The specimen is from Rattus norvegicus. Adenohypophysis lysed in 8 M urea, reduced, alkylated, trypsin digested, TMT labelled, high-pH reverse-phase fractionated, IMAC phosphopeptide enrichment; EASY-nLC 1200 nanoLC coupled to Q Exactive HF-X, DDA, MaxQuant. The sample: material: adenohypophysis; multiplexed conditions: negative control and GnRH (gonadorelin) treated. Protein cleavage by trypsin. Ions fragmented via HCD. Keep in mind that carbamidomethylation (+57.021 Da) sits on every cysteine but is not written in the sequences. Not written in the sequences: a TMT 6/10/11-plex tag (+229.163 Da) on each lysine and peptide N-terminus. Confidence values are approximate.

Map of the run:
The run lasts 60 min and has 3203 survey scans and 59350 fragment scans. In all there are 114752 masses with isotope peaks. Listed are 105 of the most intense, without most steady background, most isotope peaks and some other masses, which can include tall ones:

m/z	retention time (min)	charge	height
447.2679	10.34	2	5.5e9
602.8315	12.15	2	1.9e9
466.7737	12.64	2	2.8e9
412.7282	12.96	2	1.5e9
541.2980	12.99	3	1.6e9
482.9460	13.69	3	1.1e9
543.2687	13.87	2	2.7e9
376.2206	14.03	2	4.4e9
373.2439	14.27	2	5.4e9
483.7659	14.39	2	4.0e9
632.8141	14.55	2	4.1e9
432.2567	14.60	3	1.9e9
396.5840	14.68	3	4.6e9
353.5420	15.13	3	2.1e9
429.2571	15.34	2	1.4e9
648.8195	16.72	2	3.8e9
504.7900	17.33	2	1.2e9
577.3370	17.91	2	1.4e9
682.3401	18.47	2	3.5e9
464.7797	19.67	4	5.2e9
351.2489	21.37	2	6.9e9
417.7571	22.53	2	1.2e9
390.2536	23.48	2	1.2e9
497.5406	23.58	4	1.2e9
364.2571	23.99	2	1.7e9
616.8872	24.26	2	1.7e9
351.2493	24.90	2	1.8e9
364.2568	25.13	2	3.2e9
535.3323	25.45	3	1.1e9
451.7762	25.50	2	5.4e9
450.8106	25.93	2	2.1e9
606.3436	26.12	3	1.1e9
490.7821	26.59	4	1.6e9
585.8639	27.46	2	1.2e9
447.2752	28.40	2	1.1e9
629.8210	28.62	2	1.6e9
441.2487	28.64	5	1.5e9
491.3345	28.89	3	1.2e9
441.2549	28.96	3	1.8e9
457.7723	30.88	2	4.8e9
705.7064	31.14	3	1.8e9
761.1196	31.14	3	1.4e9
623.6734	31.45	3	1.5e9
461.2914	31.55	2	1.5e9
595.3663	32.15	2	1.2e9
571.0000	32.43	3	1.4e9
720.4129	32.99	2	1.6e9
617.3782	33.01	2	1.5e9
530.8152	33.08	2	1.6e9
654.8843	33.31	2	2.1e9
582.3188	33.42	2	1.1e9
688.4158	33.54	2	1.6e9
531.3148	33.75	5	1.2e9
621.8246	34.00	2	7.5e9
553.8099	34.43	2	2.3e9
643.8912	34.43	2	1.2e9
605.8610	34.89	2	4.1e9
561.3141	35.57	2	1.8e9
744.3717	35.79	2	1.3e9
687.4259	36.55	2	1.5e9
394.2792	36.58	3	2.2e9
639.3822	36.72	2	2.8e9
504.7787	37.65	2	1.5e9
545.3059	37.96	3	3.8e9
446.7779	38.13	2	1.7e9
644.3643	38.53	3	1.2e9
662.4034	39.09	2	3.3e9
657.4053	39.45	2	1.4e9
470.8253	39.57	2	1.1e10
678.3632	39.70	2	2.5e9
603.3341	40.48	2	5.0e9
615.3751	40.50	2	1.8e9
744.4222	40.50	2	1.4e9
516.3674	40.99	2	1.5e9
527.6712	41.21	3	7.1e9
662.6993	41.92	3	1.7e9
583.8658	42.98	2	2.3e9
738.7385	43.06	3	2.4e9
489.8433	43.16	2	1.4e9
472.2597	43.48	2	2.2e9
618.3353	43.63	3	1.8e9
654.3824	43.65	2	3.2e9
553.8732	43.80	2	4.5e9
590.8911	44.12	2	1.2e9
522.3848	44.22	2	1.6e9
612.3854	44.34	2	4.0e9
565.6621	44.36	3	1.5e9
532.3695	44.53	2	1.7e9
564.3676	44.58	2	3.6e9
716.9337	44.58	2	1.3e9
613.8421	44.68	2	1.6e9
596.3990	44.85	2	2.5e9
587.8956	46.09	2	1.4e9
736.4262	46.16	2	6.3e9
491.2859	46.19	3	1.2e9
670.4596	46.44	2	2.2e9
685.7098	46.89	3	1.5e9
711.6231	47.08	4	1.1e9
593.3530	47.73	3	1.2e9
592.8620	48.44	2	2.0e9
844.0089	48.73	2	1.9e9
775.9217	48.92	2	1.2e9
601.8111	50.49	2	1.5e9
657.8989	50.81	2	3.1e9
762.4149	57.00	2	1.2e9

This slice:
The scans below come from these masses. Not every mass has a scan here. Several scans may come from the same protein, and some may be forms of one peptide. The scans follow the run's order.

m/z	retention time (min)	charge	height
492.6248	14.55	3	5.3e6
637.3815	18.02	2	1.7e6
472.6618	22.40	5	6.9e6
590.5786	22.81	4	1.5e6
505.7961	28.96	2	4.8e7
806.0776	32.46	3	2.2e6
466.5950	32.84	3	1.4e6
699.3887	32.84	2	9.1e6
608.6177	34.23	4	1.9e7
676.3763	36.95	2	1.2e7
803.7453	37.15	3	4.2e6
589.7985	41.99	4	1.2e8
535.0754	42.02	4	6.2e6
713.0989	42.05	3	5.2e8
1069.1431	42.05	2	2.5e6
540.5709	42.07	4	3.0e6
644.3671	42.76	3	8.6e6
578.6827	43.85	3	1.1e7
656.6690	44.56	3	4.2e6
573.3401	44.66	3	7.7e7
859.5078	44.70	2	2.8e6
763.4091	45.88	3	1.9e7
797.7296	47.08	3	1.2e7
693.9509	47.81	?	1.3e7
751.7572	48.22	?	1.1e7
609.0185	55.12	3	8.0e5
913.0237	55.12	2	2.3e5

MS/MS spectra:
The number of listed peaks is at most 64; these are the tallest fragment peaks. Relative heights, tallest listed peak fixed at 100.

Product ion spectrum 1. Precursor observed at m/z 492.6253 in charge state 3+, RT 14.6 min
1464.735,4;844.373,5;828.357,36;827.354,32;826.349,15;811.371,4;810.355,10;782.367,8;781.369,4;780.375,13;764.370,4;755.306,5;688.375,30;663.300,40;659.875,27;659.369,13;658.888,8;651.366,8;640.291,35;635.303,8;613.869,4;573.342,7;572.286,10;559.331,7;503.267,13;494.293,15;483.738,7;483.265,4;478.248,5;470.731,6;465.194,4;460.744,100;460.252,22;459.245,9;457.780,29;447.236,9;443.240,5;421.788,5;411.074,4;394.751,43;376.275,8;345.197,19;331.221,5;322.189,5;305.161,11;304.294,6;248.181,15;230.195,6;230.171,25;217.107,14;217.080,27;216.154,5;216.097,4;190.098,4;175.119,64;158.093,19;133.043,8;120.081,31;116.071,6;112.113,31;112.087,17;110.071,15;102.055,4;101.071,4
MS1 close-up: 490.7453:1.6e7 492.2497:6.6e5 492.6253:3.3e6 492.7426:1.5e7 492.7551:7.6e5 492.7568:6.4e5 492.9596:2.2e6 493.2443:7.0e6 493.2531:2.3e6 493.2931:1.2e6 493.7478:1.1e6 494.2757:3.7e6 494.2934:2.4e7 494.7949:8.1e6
Peak labels: [(101.07, "Q immonium"), (102.06, "E immonium"), (112.09, "R-NH3 immonium"), (158.09, "y1-NH3"), (175.12, "y1"), (230.17, "intact tag"), (331.22, "a1"), (394.75, "y4++"), (460.25, "b2"), (559.33, "y7++"), (573.34, "b3"), (651.37, "b7++"), (688.38, "b4")]
Best candidate: ETLDQQKR (weak)

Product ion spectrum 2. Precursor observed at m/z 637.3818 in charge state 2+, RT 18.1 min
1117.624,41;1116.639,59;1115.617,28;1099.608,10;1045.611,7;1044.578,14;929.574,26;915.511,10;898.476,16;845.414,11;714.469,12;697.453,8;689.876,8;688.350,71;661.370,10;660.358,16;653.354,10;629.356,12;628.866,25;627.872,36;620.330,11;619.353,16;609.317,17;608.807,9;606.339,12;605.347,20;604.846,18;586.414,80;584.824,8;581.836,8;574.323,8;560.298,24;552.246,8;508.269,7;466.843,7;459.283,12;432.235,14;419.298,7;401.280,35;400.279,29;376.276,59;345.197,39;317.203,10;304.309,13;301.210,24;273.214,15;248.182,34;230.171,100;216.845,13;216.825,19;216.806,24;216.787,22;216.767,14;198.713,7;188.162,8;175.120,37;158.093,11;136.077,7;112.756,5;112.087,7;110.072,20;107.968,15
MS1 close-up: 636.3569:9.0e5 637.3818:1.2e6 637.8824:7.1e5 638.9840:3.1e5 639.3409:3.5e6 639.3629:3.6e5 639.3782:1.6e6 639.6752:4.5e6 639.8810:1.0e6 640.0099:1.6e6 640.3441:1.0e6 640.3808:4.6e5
Peak labels: [(230.17, "intact tag"), (317.20, "a1"), (345.20, "b1"), (376.28, "y1"), (432.24, "b2"), (560.30, "b3"), (586.41, "y3"), (628.87, "precursor-NH3++"), (688.35, "b4"), (697.45, "y4-NH3"), (714.47, "y4"), (898.48, "b6"), (929.57, "y6")]
Best candidate: DSQQPIK (strong)

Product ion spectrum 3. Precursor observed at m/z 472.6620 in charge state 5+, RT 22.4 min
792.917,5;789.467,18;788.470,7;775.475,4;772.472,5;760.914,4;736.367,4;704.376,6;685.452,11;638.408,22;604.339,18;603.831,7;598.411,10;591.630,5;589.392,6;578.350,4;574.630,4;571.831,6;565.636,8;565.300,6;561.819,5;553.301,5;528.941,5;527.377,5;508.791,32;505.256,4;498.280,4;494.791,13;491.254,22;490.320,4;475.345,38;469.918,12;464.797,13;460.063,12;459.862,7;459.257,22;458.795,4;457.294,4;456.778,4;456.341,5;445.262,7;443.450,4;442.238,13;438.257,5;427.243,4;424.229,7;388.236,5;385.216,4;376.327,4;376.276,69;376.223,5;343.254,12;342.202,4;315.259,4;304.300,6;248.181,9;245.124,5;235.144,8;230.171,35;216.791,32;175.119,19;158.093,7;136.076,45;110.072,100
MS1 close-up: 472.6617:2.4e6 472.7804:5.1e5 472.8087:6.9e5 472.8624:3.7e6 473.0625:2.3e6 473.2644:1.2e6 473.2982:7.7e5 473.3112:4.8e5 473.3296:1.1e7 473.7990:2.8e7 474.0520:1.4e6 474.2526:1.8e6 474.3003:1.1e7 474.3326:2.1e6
Peak labels: [(110.07, "H immonium"), (136.08, "Y immonium"), (230.17, "intact tag"), (342.20, "b4++"), (376.28, "y1"), (385.22, "b8+++"), (388.24, "y4++"), (442.24, "b10+++"), (459.26, "b6++"), (459.86, "precursor-CH4SO^5"), (460.06, "precursor-CH4SO^5 M+1"), (475.35, "y2"), (491.25, "b11+++"), (508.79, "b7++"), (528.94, "b12+++"), (571.83, "y8-CH4SO++"), (574.63, "b13+++"), (603.83, "y8++"), (638.41, "y3"), (736.37, "b11++"), (775.48, "y4"), (792.92, "b12++")]
Best candidate: ERPAYAVHGNM(+15.99)LHYVK (very strong)

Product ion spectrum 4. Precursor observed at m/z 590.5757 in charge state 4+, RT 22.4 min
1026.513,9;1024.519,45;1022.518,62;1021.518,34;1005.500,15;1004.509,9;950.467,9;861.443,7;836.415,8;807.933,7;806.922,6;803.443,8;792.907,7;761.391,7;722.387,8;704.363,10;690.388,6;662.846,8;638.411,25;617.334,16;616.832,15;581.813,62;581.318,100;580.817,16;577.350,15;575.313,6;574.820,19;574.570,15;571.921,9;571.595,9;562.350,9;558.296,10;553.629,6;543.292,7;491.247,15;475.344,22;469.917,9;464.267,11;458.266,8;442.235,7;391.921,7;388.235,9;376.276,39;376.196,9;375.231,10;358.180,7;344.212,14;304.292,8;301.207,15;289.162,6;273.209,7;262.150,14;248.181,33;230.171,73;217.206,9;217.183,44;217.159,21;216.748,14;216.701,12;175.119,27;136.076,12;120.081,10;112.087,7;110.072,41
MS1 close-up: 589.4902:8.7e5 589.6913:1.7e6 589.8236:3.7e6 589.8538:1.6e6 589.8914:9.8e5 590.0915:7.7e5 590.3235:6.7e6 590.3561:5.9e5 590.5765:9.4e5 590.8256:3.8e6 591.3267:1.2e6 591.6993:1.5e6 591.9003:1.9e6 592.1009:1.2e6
Same neutral mass as scan 3, at another charge and at about the same time. The peaks in common include that scan's b10+++, b11+++, b12++, y1, y2, y3 and y4++.
Peak labels: [(110.07, "H immonium"), (112.09, "R-NH3 immonium"), (136.08, "Y immonium"), (230.17, "intact tag"), (376.28, "y1"), (388.24, "y4++"), (442.24, "b10+++"), (475.34, "y2"), (491.25, "b11+++"), (574.57, "precursor-CH4SO++++"), (574.82, "precursor-CH4SO++++ M+1"), (575.31, "y7++"), (638.41, "y3"), (662.85, "b10++"), (792.91, "b12++"), (861.44, "b13++")]
Best candidate: ERPAYAVHGNM(+15.99)LHYVK (strong)

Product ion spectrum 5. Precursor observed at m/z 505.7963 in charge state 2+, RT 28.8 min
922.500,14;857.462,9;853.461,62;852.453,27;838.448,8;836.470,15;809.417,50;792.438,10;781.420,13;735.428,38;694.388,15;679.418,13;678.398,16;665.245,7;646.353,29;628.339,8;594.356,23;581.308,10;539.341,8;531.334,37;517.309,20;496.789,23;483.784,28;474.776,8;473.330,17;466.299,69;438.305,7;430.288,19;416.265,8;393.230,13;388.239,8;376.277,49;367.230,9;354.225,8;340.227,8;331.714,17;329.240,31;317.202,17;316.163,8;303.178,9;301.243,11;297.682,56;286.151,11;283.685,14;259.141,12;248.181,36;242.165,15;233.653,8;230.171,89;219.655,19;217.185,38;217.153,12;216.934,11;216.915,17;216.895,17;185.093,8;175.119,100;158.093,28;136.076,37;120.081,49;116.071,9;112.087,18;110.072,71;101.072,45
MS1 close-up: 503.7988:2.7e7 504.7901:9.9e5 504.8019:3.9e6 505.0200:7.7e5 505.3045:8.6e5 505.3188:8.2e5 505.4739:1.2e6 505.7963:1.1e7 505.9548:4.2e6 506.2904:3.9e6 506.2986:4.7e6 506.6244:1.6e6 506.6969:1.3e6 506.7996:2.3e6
Peak labels: [(112.09, "R-NH3 immonium"), (120.08, "F immonium"), (158.09, "y1-NH3"), (175.12, "y1"), (230.17, "intact tag"), (259.14, "y2-NH3"), (316.16, "y3-NH3"), (317.20, "b1"), (430.29, "b2"), (496.79, "precursor-H2O++"), (531.33, "b3"), (581.31, "y5"), (678.40, "b4"), (694.39, "y6"), (735.43, "b5"), (836.47, "b6")]
Best candidate: SLTFGTR (moderate)

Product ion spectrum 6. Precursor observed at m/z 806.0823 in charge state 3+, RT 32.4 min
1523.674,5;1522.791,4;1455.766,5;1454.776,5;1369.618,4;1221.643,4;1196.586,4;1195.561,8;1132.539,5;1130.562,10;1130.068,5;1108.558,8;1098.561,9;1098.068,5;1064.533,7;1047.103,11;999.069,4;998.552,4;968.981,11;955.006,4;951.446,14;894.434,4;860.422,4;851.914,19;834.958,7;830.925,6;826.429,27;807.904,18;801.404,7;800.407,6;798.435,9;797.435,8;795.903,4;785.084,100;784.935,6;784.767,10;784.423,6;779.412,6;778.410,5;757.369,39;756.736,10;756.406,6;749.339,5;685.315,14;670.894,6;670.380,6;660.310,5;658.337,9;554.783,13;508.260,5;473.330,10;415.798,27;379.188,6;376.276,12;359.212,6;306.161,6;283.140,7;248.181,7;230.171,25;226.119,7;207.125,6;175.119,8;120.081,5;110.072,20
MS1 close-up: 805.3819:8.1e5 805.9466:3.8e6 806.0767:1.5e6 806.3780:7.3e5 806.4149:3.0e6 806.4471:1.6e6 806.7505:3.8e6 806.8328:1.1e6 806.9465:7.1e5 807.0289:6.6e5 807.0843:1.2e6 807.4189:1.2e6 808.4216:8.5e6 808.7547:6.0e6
Peak labels: [(110.07, "H immonium"), (175.12, "y1"), (226.12, "int(GPA)"), (230.17, "intact tag"), (283.14, "int(QGP)"), (306.16, "y2"), (359.21, "b1"), (379.19, "y6++"), (658.34, "b4"), (660.31, "y5"), (757.37, "y6"), (795.90, "y14++"), (798.44, "a6"), (800.41, "precursor-NH3+++"), (826.43, "b6"), (894.43, "y7"), (951.45, "y8"), (1064.53, "y9"), (1108.56, "b9"), (1195.56, "y10"), (1221.64, "b10"), (1522.79, "b13")]
Best candidate: ENQGPAPQGIMIGHPPQEMR (strong)

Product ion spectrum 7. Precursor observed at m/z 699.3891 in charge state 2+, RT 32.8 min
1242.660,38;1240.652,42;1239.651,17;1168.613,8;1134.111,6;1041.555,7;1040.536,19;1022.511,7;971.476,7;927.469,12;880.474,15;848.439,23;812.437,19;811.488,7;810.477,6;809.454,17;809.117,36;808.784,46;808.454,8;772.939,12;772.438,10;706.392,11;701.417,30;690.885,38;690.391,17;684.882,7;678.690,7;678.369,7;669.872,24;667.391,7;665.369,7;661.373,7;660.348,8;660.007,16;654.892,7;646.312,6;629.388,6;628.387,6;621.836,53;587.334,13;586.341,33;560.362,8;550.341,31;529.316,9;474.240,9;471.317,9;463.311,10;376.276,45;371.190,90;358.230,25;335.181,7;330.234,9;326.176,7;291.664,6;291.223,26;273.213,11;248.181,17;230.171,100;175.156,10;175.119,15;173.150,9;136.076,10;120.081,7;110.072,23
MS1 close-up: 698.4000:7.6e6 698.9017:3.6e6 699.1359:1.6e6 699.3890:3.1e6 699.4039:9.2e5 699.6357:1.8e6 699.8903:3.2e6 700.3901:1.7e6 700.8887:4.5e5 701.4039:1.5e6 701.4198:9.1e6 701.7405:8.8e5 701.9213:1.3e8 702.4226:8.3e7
Peak labels: [(120.08, "F immonium"), (230.17, "intact tag"), (330.23, "a1"), (358.23, "b1"), (376.28, "y1"), (463.31, "y2"), (471.32, "b2"), (550.34, "y3"), (586.34, "b3"), (665.37, "y4"), (690.39, "precursor-H2O++"), (812.44, "y5"), (848.44, "b5"), (927.47, "y6"), (1022.51, "b7")]
Best candidate: QLDFN(+0.98)SSK (very strong)

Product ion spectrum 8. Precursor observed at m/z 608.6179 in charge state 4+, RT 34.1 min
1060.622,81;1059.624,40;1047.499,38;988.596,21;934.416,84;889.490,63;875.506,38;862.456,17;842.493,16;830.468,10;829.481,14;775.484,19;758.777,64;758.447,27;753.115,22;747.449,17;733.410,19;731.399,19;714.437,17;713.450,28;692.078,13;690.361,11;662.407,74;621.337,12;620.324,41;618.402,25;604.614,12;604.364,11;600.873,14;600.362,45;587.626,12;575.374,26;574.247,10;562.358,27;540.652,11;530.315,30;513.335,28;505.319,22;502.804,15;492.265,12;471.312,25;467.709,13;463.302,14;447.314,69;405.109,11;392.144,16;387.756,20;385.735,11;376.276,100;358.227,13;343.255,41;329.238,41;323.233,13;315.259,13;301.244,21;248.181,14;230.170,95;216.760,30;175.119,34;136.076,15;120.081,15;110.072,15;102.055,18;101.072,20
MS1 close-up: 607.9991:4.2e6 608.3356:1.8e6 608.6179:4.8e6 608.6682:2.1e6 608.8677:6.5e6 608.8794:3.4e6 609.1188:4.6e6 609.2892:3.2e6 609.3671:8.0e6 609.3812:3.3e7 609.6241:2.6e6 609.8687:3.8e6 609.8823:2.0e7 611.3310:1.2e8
Peak labels: [(101.07, "Q immonium"), (102.06, "E immonium"), (175.12, "y1"), (230.17, "intact tag"), (323.23, "y3++"), (358.23, "b1"), (387.76, "y4++"), (471.31, "b2"), (502.80, "y6++"), (540.65, "y9+++"), (604.36, "precursor-NH3++++"), (604.61, "precursor-NH3++++ M+1"), (692.08, "y13+++"), (714.44, "b8++"), (753.12, "b13+++"), (829.48, "b10++")]
Best candidate: QIVLEKEETEELKR (strong)

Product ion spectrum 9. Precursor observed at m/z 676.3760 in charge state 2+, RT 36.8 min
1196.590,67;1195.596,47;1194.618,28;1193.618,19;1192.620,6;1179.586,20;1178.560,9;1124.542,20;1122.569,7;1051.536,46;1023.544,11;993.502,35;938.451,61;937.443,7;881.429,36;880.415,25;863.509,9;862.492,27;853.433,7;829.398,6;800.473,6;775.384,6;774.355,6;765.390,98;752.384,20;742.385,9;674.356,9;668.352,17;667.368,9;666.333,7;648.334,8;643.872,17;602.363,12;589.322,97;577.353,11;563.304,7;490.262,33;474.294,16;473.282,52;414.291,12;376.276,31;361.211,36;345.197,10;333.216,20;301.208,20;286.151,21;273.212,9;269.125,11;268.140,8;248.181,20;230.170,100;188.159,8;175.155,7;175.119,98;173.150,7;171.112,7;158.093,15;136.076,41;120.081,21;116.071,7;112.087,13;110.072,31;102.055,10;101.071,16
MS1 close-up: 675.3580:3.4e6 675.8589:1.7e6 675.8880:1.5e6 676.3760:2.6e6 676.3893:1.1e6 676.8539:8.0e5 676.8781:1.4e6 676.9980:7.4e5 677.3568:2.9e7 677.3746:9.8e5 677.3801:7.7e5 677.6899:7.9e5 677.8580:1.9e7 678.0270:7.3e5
Peak labels: [(102.06, "E immonium"), (112.09, "R-NH3 immonium"), (136.08, "Y immonium"), (158.09, "y1-NH3"), (175.12, "y1"), (230.17, "intact tag"), (273.21, "a1"), (286.15, "y2-H2O"), (301.21, "b1"), (414.29, "b2"), (490.26, "y4"), (577.35, "b3"), (667.37, "precursor-H2O++"), (775.38, "y7"), (862.49, "b6"), (938.45, "y8"), (1051.54, "y9")]
Best candidate: ALYLGDVSER (very strong)

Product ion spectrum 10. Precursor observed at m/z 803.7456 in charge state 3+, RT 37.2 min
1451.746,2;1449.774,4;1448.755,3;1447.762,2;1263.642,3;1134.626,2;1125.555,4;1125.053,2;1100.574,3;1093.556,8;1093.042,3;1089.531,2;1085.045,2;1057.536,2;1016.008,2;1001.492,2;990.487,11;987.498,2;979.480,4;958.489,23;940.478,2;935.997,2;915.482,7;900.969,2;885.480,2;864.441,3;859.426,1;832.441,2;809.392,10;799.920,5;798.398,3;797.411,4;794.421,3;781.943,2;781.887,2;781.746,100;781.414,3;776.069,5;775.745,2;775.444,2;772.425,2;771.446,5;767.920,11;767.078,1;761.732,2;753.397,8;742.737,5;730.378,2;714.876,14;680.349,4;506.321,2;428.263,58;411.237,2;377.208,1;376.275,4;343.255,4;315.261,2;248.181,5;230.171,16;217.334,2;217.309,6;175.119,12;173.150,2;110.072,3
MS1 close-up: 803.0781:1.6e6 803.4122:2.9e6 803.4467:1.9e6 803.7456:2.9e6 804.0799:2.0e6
Peak labels: [(110.07, "H immonium"), (175.12, "y1"), (230.17, "intact tag"), (377.21, "b1"), (411.24, "y4-NH3"), (428.26, "y4"), (680.35, "y6"), (714.88, "y10++"), (781.75, "precursor-CH4SO+++"), (799.92, "b9++"), (809.39, "y7"), (885.48, "y13++"), (915.48, "b6-CH4SO"), (936.00, "y14++"), (979.48, "b6"), (990.49, "b12++"), (1016.01, "y15++")]
Best candidate: M(+15.99)CTLIDKFDEHDGPVR with an M+2 precursor (very strong)

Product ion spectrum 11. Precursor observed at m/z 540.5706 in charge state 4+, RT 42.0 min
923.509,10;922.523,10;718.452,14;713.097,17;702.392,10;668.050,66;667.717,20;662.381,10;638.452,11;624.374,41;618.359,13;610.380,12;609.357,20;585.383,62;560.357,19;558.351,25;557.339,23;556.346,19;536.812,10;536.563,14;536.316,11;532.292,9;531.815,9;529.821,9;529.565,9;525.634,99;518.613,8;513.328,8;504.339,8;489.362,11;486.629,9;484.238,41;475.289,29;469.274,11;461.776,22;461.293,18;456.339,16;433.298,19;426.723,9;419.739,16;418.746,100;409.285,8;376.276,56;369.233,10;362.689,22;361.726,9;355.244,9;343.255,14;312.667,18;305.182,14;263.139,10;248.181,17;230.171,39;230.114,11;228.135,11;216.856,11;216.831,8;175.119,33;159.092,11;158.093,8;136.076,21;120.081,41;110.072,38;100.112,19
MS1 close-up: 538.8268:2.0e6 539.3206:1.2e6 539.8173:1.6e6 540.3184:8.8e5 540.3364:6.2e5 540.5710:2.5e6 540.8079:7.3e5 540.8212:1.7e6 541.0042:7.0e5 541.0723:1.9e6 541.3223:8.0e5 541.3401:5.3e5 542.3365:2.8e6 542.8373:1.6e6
Peak labels: [(158.09, "y1-NH3"), (175.12, "y1"), (230.17, "intact tag"), (343.26, "b1"), (456.34, "b2"), (525.63, "y12+++"), (536.32, "precursor-NH3++++"), (536.56, "precursor-NH3++++ M+1"), (536.81, "precursor-NH3++++ M+2"), (585.38, "b3"), (702.39, "y6")]
Best candidate: LLELGPKPEVAQQTR plus a sodium ion in place of a proton (+21.982 Da), site not determined (weak)

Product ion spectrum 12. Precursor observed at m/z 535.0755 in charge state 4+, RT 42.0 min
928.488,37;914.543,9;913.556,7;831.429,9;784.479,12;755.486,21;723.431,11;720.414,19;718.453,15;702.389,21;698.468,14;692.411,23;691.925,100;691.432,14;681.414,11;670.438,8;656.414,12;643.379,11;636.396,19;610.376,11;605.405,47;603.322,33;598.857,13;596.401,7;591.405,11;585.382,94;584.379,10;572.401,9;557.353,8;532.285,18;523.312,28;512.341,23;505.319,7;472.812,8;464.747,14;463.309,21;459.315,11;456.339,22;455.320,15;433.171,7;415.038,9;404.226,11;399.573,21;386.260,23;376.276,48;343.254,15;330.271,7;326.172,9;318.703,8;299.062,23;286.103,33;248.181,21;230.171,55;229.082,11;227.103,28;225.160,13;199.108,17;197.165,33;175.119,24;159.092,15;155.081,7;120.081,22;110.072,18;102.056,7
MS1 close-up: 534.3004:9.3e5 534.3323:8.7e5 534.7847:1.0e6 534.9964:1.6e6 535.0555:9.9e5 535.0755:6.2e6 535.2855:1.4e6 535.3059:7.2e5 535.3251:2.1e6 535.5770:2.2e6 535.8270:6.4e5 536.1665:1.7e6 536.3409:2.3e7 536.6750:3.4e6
Peak labels: [(102.06, "E immonium"), (175.12, "y1"), (230.17, "intact tag"), (326.17, "int(PEV)"), (343.25, "b1"), (404.23, "y3"), (456.34, "b2"), (464.75, "y8++"), (512.34, "int(GPK)"), (532.29, "y4"), (585.38, "b3"), (596.40, "b7-H2O++"), (603.32, "y5"), (605.41, "b7++"), (643.38, "y9++"), (681.41, "int(PKPE)"), (698.47, "b4"), (702.39, "y6"), (718.45, "b9++"), (720.41, "y11++"), (755.49, "b5"), (831.43, "y7"), (928.49, "y8")]
Best candidate: LLELGPKPEVAQQTR (very strong)

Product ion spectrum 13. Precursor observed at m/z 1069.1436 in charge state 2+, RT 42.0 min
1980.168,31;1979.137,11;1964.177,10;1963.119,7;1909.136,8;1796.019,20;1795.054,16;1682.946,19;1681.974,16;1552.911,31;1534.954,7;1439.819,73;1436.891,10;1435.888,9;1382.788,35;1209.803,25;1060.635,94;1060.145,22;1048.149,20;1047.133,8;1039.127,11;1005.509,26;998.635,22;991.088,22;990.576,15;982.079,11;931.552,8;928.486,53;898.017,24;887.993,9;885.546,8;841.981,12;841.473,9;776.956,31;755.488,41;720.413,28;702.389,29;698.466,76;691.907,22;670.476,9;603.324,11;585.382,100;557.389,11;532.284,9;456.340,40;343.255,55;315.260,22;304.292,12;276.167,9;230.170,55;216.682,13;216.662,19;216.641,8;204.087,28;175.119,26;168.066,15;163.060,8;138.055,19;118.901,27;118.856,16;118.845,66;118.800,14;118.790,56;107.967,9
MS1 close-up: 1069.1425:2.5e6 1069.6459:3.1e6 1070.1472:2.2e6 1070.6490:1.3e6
Same neutral mass as scan 12, at another charge and at about the same time. Recurring here: scan 12's b4, b5, y1, y4, y5, y6, y8 and y11++.
Peak labels: [(175.12, "y1"), (230.17, "intact tag"), (276.17, "y2"), (315.26, "a1"), (343.26, "b1"), (456.34, "b2"), (532.28, "y4"), (557.39, "a3"), (585.38, "b3"), (603.32, "y5"), (670.48, "a4"), (691.91, "y10++"), (698.47, "b4"), (702.39, "y6"), (720.41, "y11++"), (755.49, "b5"), (776.96, "y12++"), (841.47, "y13++"), (841.98, "y13++ M+1"), (898.02, "y14++"), (928.49, "y8"), (931.55, "b13++"), (982.08, "b14++"), (1060.15, "precursor-H2O++"), (1060.64, "precursor-NH3++"), (1209.80, "b7"), (1382.79, "y10"), (1435.89, "b9"), (1436.89, "b9 M+1"), (1439.82, "y11"), (1534.95, "b10"), (1552.91, "y12"), (1795.05, "y14")]
Best candidate: LLELGPKPEVAQQTR (very strong)

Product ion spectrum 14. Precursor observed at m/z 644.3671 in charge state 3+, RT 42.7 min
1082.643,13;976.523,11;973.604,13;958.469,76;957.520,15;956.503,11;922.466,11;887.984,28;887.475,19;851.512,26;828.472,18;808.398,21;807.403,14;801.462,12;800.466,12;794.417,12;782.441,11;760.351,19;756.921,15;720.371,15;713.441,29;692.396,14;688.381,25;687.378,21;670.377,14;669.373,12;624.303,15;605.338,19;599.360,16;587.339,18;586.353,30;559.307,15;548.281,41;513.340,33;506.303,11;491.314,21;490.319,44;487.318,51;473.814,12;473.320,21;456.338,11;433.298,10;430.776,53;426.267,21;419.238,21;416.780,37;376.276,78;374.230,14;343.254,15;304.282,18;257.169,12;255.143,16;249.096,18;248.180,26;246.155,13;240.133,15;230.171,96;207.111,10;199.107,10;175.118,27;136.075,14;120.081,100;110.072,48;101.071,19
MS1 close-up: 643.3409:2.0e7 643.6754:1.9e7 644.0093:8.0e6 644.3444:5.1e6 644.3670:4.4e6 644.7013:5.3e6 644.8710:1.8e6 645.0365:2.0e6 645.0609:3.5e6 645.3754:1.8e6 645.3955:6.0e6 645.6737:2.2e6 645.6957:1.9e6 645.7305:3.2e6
Peak labels: [(120.08, "F immonium"), (175.12, "y1"), (230.17, "intact tag"), (255.14, "y2-NH3"), (374.23, "b2++"), (419.24, "y3"), (430.78, "b3++"), (487.32, "b4++"), (548.28, "y4"), (586.35, "b6++"), (692.40, "b8++"), (756.92, "b9++"), (760.35, "y6"), (958.47, "y8"), (973.60, "b4")]
Best candidate: KCLLPTPDEFPR (very strong)
Likely co-fragmented peptide: LNETLSSFSDDNK, charge 3, m/z 643.34; its peaks: y1 376.28, y2 490.32, y3 605.34, y4 720.37, b5 800.47, y5 807.40

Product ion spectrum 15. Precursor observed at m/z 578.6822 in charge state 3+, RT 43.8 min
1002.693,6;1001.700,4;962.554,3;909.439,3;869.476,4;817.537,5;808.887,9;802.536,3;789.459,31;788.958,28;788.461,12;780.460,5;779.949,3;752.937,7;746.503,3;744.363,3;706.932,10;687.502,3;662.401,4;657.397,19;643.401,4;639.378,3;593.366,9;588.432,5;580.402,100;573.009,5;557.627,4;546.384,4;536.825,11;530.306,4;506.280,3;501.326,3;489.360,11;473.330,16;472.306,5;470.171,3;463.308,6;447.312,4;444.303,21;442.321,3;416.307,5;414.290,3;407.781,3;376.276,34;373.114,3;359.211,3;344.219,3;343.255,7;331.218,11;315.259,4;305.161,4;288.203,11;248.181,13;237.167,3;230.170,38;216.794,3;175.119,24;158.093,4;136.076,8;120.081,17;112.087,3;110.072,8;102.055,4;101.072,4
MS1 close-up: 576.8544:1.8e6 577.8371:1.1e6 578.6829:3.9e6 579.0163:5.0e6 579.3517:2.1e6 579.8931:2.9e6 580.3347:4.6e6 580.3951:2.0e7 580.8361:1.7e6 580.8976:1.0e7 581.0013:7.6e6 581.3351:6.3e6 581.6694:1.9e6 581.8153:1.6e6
Peak labels: [(101.07, "Q immonium"), (102.06, "E immonium"), (112.09, "R-NH3 immonium"), (120.08, "F immonium"), (158.09, "y1-NH3"), (175.12, "y1"), (230.17, "intact tag"), (305.16, "y2-NH3"), (344.22, "b1"), (407.78, "b3++"), (472.31, "b4++"), (536.83, "b5++"), (573.01, "precursor-NH3+++"), (593.37, "b6++"), (639.38, "y8++"), (657.40, "b7++"), (662.40, "y5"), (706.93, "b8++"), (780.46, "b9++")]
Best candidate: NLKEELQVFR (very strong)

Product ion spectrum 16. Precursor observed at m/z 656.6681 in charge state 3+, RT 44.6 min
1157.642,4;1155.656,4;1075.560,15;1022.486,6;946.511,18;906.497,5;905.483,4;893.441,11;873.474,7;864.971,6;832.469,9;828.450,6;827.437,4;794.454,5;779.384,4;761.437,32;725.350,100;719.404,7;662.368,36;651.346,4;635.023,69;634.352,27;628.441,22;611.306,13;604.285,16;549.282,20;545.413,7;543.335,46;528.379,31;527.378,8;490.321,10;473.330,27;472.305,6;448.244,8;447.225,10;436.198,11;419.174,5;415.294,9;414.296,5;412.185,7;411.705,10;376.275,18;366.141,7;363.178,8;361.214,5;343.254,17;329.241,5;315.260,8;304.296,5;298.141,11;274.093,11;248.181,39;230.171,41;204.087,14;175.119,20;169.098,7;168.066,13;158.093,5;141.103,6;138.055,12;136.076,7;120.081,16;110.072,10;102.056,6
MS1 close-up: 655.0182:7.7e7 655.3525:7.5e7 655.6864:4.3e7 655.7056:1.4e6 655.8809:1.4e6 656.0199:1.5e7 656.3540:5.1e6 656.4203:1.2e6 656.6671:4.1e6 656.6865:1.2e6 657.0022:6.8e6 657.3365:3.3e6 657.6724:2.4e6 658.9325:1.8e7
Peak labels: [(102.06, "E immonium"), (136.08, "Y immonium"), (158.09, "y1-NH3"), (175.12, "y1"), (230.17, "intact tag"), (298.14, "int(PAE)"), (361.21, "b1"), (412.19, "int(NPAE)"), (419.17, "y3-NH3"), (436.20, "y3"), (448.24, "b2"), (549.28, "y4"), (611.31, "b3"), (662.37, "y5"), (725.35, "b4"), (761.44, "y6"), (832.47, "y7"), (893.44, "b6"), (946.51, "y8"), (1022.49, "b7"), (1075.56, "y9")]
Best candidate: MSYNPAENAVLLCTR (very strong)

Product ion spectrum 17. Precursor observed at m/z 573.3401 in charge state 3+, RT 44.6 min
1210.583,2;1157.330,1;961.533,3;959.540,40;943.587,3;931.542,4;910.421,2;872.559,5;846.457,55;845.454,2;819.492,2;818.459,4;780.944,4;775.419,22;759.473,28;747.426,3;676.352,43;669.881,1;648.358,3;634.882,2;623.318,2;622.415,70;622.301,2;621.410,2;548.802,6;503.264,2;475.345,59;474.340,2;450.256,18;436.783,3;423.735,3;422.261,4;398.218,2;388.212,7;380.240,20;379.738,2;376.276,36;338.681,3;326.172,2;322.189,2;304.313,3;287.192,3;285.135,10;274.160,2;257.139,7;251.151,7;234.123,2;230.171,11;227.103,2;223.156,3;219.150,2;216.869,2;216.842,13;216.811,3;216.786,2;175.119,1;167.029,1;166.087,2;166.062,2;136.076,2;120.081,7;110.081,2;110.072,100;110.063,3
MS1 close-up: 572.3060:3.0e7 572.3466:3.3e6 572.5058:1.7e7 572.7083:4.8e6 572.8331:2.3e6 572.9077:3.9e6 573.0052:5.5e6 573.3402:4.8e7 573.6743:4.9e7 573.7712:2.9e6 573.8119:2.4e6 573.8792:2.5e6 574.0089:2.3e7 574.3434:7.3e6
Peak labels: [(110.07, "H immonium"), (120.08, "F immonium"), (136.08, "Y immonium"), (223.16, "int(LH-CO)"), (227.10, "int(PE)"), (230.17, "intact tag"), (251.15, "int(LH)"), (257.14, "int(HF-CO)"), (285.14, "int(HF)"), (287.19, "b1"), (322.19, "int(ALH)"), (326.17, "int(PEV)"), (376.28, "y1"), (380.24, "y4++"), (398.22, "int(LHF)"), (422.26, "a2"), (436.78, "y5++"), (450.26, "b2"), (475.35, "y2"), (548.80, "b8++"), (622.42, "y3"), (634.88, "y9++"), (648.36, "a4"), (676.35, "b4"), (747.43, "a5"), (759.47, "y4"), (775.42, "b5"), (818.46, "a6"), (846.46, "b6"), (872.56, "y5"), (931.54, "a7"), (943.59, "y6"), (959.54, "b7")]
Best candidate: GYPEVALHFVK (very strong)

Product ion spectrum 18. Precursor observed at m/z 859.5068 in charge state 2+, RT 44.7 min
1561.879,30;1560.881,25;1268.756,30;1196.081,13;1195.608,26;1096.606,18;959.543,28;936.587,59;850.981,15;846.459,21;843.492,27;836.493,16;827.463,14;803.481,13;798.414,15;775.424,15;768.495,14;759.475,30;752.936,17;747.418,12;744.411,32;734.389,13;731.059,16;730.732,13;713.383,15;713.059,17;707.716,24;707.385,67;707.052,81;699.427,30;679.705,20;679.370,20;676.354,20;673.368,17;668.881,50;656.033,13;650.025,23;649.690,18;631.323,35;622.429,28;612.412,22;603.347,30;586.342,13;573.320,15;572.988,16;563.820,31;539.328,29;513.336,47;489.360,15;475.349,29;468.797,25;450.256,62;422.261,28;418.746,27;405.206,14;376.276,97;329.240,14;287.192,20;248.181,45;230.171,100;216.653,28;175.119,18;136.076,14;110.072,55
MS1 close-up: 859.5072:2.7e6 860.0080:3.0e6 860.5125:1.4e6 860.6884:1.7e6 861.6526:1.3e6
The same neutral mass as scan 17, in a different charge state and at about the same time. The peaks in common include scan 17's b2, b4, b5, b6, b7, y1, y2 and y4.
Peak labels: [(110.07, "H immonium"), (136.08, "Y immonium"), (230.17, "intact tag"), (287.19, "b1"), (376.28, "y1"), (422.26, "a2"), (450.26, "b2"), (475.35, "y2"), (676.35, "b4"), (759.48, "y4"), (775.42, "b5"), (846.46, "b6"), (850.98, "precursor-NH3++"), (959.54, "b7"), (1096.61, "b8"), (1268.76, "y9")]
Best candidate: GYPEVALHFVK (very strong)

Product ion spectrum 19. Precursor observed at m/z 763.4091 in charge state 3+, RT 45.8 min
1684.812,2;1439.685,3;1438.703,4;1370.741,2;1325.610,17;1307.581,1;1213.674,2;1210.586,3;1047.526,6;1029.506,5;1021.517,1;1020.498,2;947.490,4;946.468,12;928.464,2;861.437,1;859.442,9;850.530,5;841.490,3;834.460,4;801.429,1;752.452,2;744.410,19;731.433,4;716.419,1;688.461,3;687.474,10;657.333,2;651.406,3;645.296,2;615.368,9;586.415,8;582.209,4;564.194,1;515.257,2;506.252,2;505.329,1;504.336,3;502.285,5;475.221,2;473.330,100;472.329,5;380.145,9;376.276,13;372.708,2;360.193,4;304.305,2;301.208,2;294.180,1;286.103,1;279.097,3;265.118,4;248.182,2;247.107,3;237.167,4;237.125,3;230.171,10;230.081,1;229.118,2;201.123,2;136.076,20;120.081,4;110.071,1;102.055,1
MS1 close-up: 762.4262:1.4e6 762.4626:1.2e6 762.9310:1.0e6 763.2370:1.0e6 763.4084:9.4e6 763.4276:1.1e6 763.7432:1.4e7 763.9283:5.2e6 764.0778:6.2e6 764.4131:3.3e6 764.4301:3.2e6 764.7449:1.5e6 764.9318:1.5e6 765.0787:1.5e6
Peak labels: [(102.06, "E immonium"), (136.08, "Y immonium"), (201.12, "int(DL-CO)"), (229.12, "int(DL)"), (230.17, "intact tag"), (237.13, "int(TY-CO)"), (237.17, "y2++"), (247.11, "int(TY-H2O)"), (265.12, "int(TY)"), (279.10, "int(YD)"), (301.21, "b1"), (376.28, "y1"), (380.15, "int(TYD)"), (473.33, "y2"), (502.29, "b3"), (586.42, "y3"), (615.37, "b4"), (716.42, "a5"), (744.41, "b5"), (850.53, "y5"), (859.44, "b6"), (928.46, "b7-H2O"), (946.47, "b7"), (1029.51, "b8-H2O"), (1047.53, "b8"), (1210.59, "b9"), (1307.58, "b10-H2O"), (1325.61, "b10"), (1438.70, "b11"), (1684.81, "b13-H2O")]
Best candidate: ASNLEN(+0.98)STYDLYTIPK (very strong)

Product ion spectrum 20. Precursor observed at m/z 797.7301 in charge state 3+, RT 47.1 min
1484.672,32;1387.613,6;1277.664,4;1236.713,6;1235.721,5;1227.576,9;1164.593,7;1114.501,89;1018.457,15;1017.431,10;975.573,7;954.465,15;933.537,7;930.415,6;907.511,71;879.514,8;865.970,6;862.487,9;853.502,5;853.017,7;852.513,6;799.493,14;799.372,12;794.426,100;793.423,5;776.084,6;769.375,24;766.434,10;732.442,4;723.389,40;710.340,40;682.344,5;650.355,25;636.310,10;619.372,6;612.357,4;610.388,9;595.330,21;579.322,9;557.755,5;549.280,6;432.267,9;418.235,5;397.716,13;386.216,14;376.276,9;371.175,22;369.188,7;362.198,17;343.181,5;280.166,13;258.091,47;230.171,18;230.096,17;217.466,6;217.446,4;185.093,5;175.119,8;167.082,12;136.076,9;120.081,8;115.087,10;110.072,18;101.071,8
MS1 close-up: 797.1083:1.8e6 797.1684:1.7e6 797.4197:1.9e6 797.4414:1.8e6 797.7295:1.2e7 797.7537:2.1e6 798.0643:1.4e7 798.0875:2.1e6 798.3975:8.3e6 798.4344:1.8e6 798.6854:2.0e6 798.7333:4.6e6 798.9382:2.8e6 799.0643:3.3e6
Peak labels: [(101.07, "Q immonium"), (136.08, "Y immonium"), (167.08, "int(PS-H2O)"), (175.12, "y1"), (185.09, "int(PS)"), (230.10, "int(PC-CO)"), (230.17, "intact tag"), (258.09, "int(PC)"), (369.19, "y3-NH3"), (371.18, "int(LPC)"), (386.22, "y3"), (432.27, "b2"), (549.28, "y4"), (557.76, "y9++"), (595.33, "b3"), (636.31, "y5"), (723.39, "b4"), (766.43, "a5"), (794.43, "b5"), (799.37, "y6"), (879.51, "a6"), (907.51, "b6"), (930.42, "y7"), (1114.50, "y9"), (1164.59, "b8"), (1227.58, "y10"), (1387.61, "y11"), (1484.67, "y12")]
Best candidate: TTYQALPCLPSMYSYPNR (very strong)

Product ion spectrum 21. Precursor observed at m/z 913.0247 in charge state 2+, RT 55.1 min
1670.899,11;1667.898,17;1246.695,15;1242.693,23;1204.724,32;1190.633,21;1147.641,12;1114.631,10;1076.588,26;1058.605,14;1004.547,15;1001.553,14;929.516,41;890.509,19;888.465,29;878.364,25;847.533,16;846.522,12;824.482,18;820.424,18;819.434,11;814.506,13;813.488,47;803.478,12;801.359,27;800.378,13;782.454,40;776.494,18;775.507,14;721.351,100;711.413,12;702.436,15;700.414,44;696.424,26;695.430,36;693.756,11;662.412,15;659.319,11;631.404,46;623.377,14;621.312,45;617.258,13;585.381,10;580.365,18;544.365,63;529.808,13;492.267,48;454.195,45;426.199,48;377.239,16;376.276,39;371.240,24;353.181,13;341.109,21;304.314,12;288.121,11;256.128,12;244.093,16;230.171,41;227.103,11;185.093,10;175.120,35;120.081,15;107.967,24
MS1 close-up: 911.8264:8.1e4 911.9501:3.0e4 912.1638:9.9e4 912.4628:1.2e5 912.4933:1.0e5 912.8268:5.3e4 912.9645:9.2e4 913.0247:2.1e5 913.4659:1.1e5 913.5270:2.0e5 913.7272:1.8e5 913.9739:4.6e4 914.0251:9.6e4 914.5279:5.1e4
Peak labels: [(120.08, "F immonium"), (230.17, "intact tag"), (376.28, "y1"), (377.24, "b1"), (492.27, "b2"), (580.37, "y3"), (621.31, "b3"), (711.41, "y4"), (824.48, "y5"), (888.47, "b6"), (1001.55, "b7"), (1114.63, "b8"), (1204.72, "y9")]
Best candidate: FDEPGLILMGFK (very strong)

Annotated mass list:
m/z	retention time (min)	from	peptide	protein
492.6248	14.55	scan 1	ETLDQQKR (only a guess)	Copa, if the peptide is right
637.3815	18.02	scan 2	DSQQPIK	Wdr33
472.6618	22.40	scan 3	ERPAYAVHGNM(+15.99)LHYVK	Copa
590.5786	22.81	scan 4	ERPAYAVHGNM(+15.99)LHYVK	Copa
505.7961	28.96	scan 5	SLTFGTR (uncertain)	G22p1, if the peptide is right
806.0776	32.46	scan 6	ENQGPAPQGIMIGHPPQEMR	Wdr33
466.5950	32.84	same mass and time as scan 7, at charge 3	QLDFN(+0.98)SSK	Copa
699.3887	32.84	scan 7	QLDFN(+0.98)SSK	Copa
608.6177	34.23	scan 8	QIVLEKEETEELKR	G22p1
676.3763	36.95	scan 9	ALYLGDVSER	Copa
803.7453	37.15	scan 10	M(+15.99)CTLIDKFDEHDGPVR with an M+2 precursor	Copa
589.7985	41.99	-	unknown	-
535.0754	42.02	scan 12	LLELGPKPEVAQQTR	Copa
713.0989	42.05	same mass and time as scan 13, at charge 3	LLELGPKPEVAQQTR	Copa
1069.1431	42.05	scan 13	LLELGPKPEVAQQTR	Copa
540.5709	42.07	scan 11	LLELGPKPEVAQQTR and a sodium ion in place of a proton (+21.982 Da), position not fixed by the fragments (only a guess)	Copa, if the peptide is right
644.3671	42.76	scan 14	KCLLPTPDEFPR	Wdr33
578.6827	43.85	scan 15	NLKEELQVFR	Wdr33
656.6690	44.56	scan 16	MSYNPAENAVLLCTR	Copa
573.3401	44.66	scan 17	GYPEVALHFVK	Copa
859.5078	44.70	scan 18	GYPEVALHFVK	Copa
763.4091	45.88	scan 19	ASNLEN(+0.98)STYDLYTIPK	Copa
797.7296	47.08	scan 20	TTYQALPCLPSMYSYPNR	Copa
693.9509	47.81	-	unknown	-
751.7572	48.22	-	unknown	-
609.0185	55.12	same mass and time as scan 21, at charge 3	FDEPGLILMGFK	G22p1
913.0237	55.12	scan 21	FDEPGLILMGFK	G22p1

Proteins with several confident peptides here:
- Scans 2, 6, 14 and 15: 4 peptides of WD repeat domain 33 (Wdr33, A0ABK0M9S0). These scans cover residues 265-271, 319-328, 786-805 and 1156-1167 of its 1331 residues.
- Scans 3, 4, 7, 9, 10, 12, 13, 16, 17, 18, 19 and 20: 9 peptides of Coatomer subunit alpha (Copa, G3V6T1). These scans cover residues 43-58, 325-340, 346-353, 371-401, 636-646, 739-748, 971-988 and 1131-1145 of its 1227 residues. Scans 1 and 11 may belong here too.
- Scans 8 and 21: 2 peptides of X-ray repair cross-complementing protein 6 (G22p1, Q8VIB1). These scans cover residues 324-349 of its 609 residues. Scan 5 may belong here too.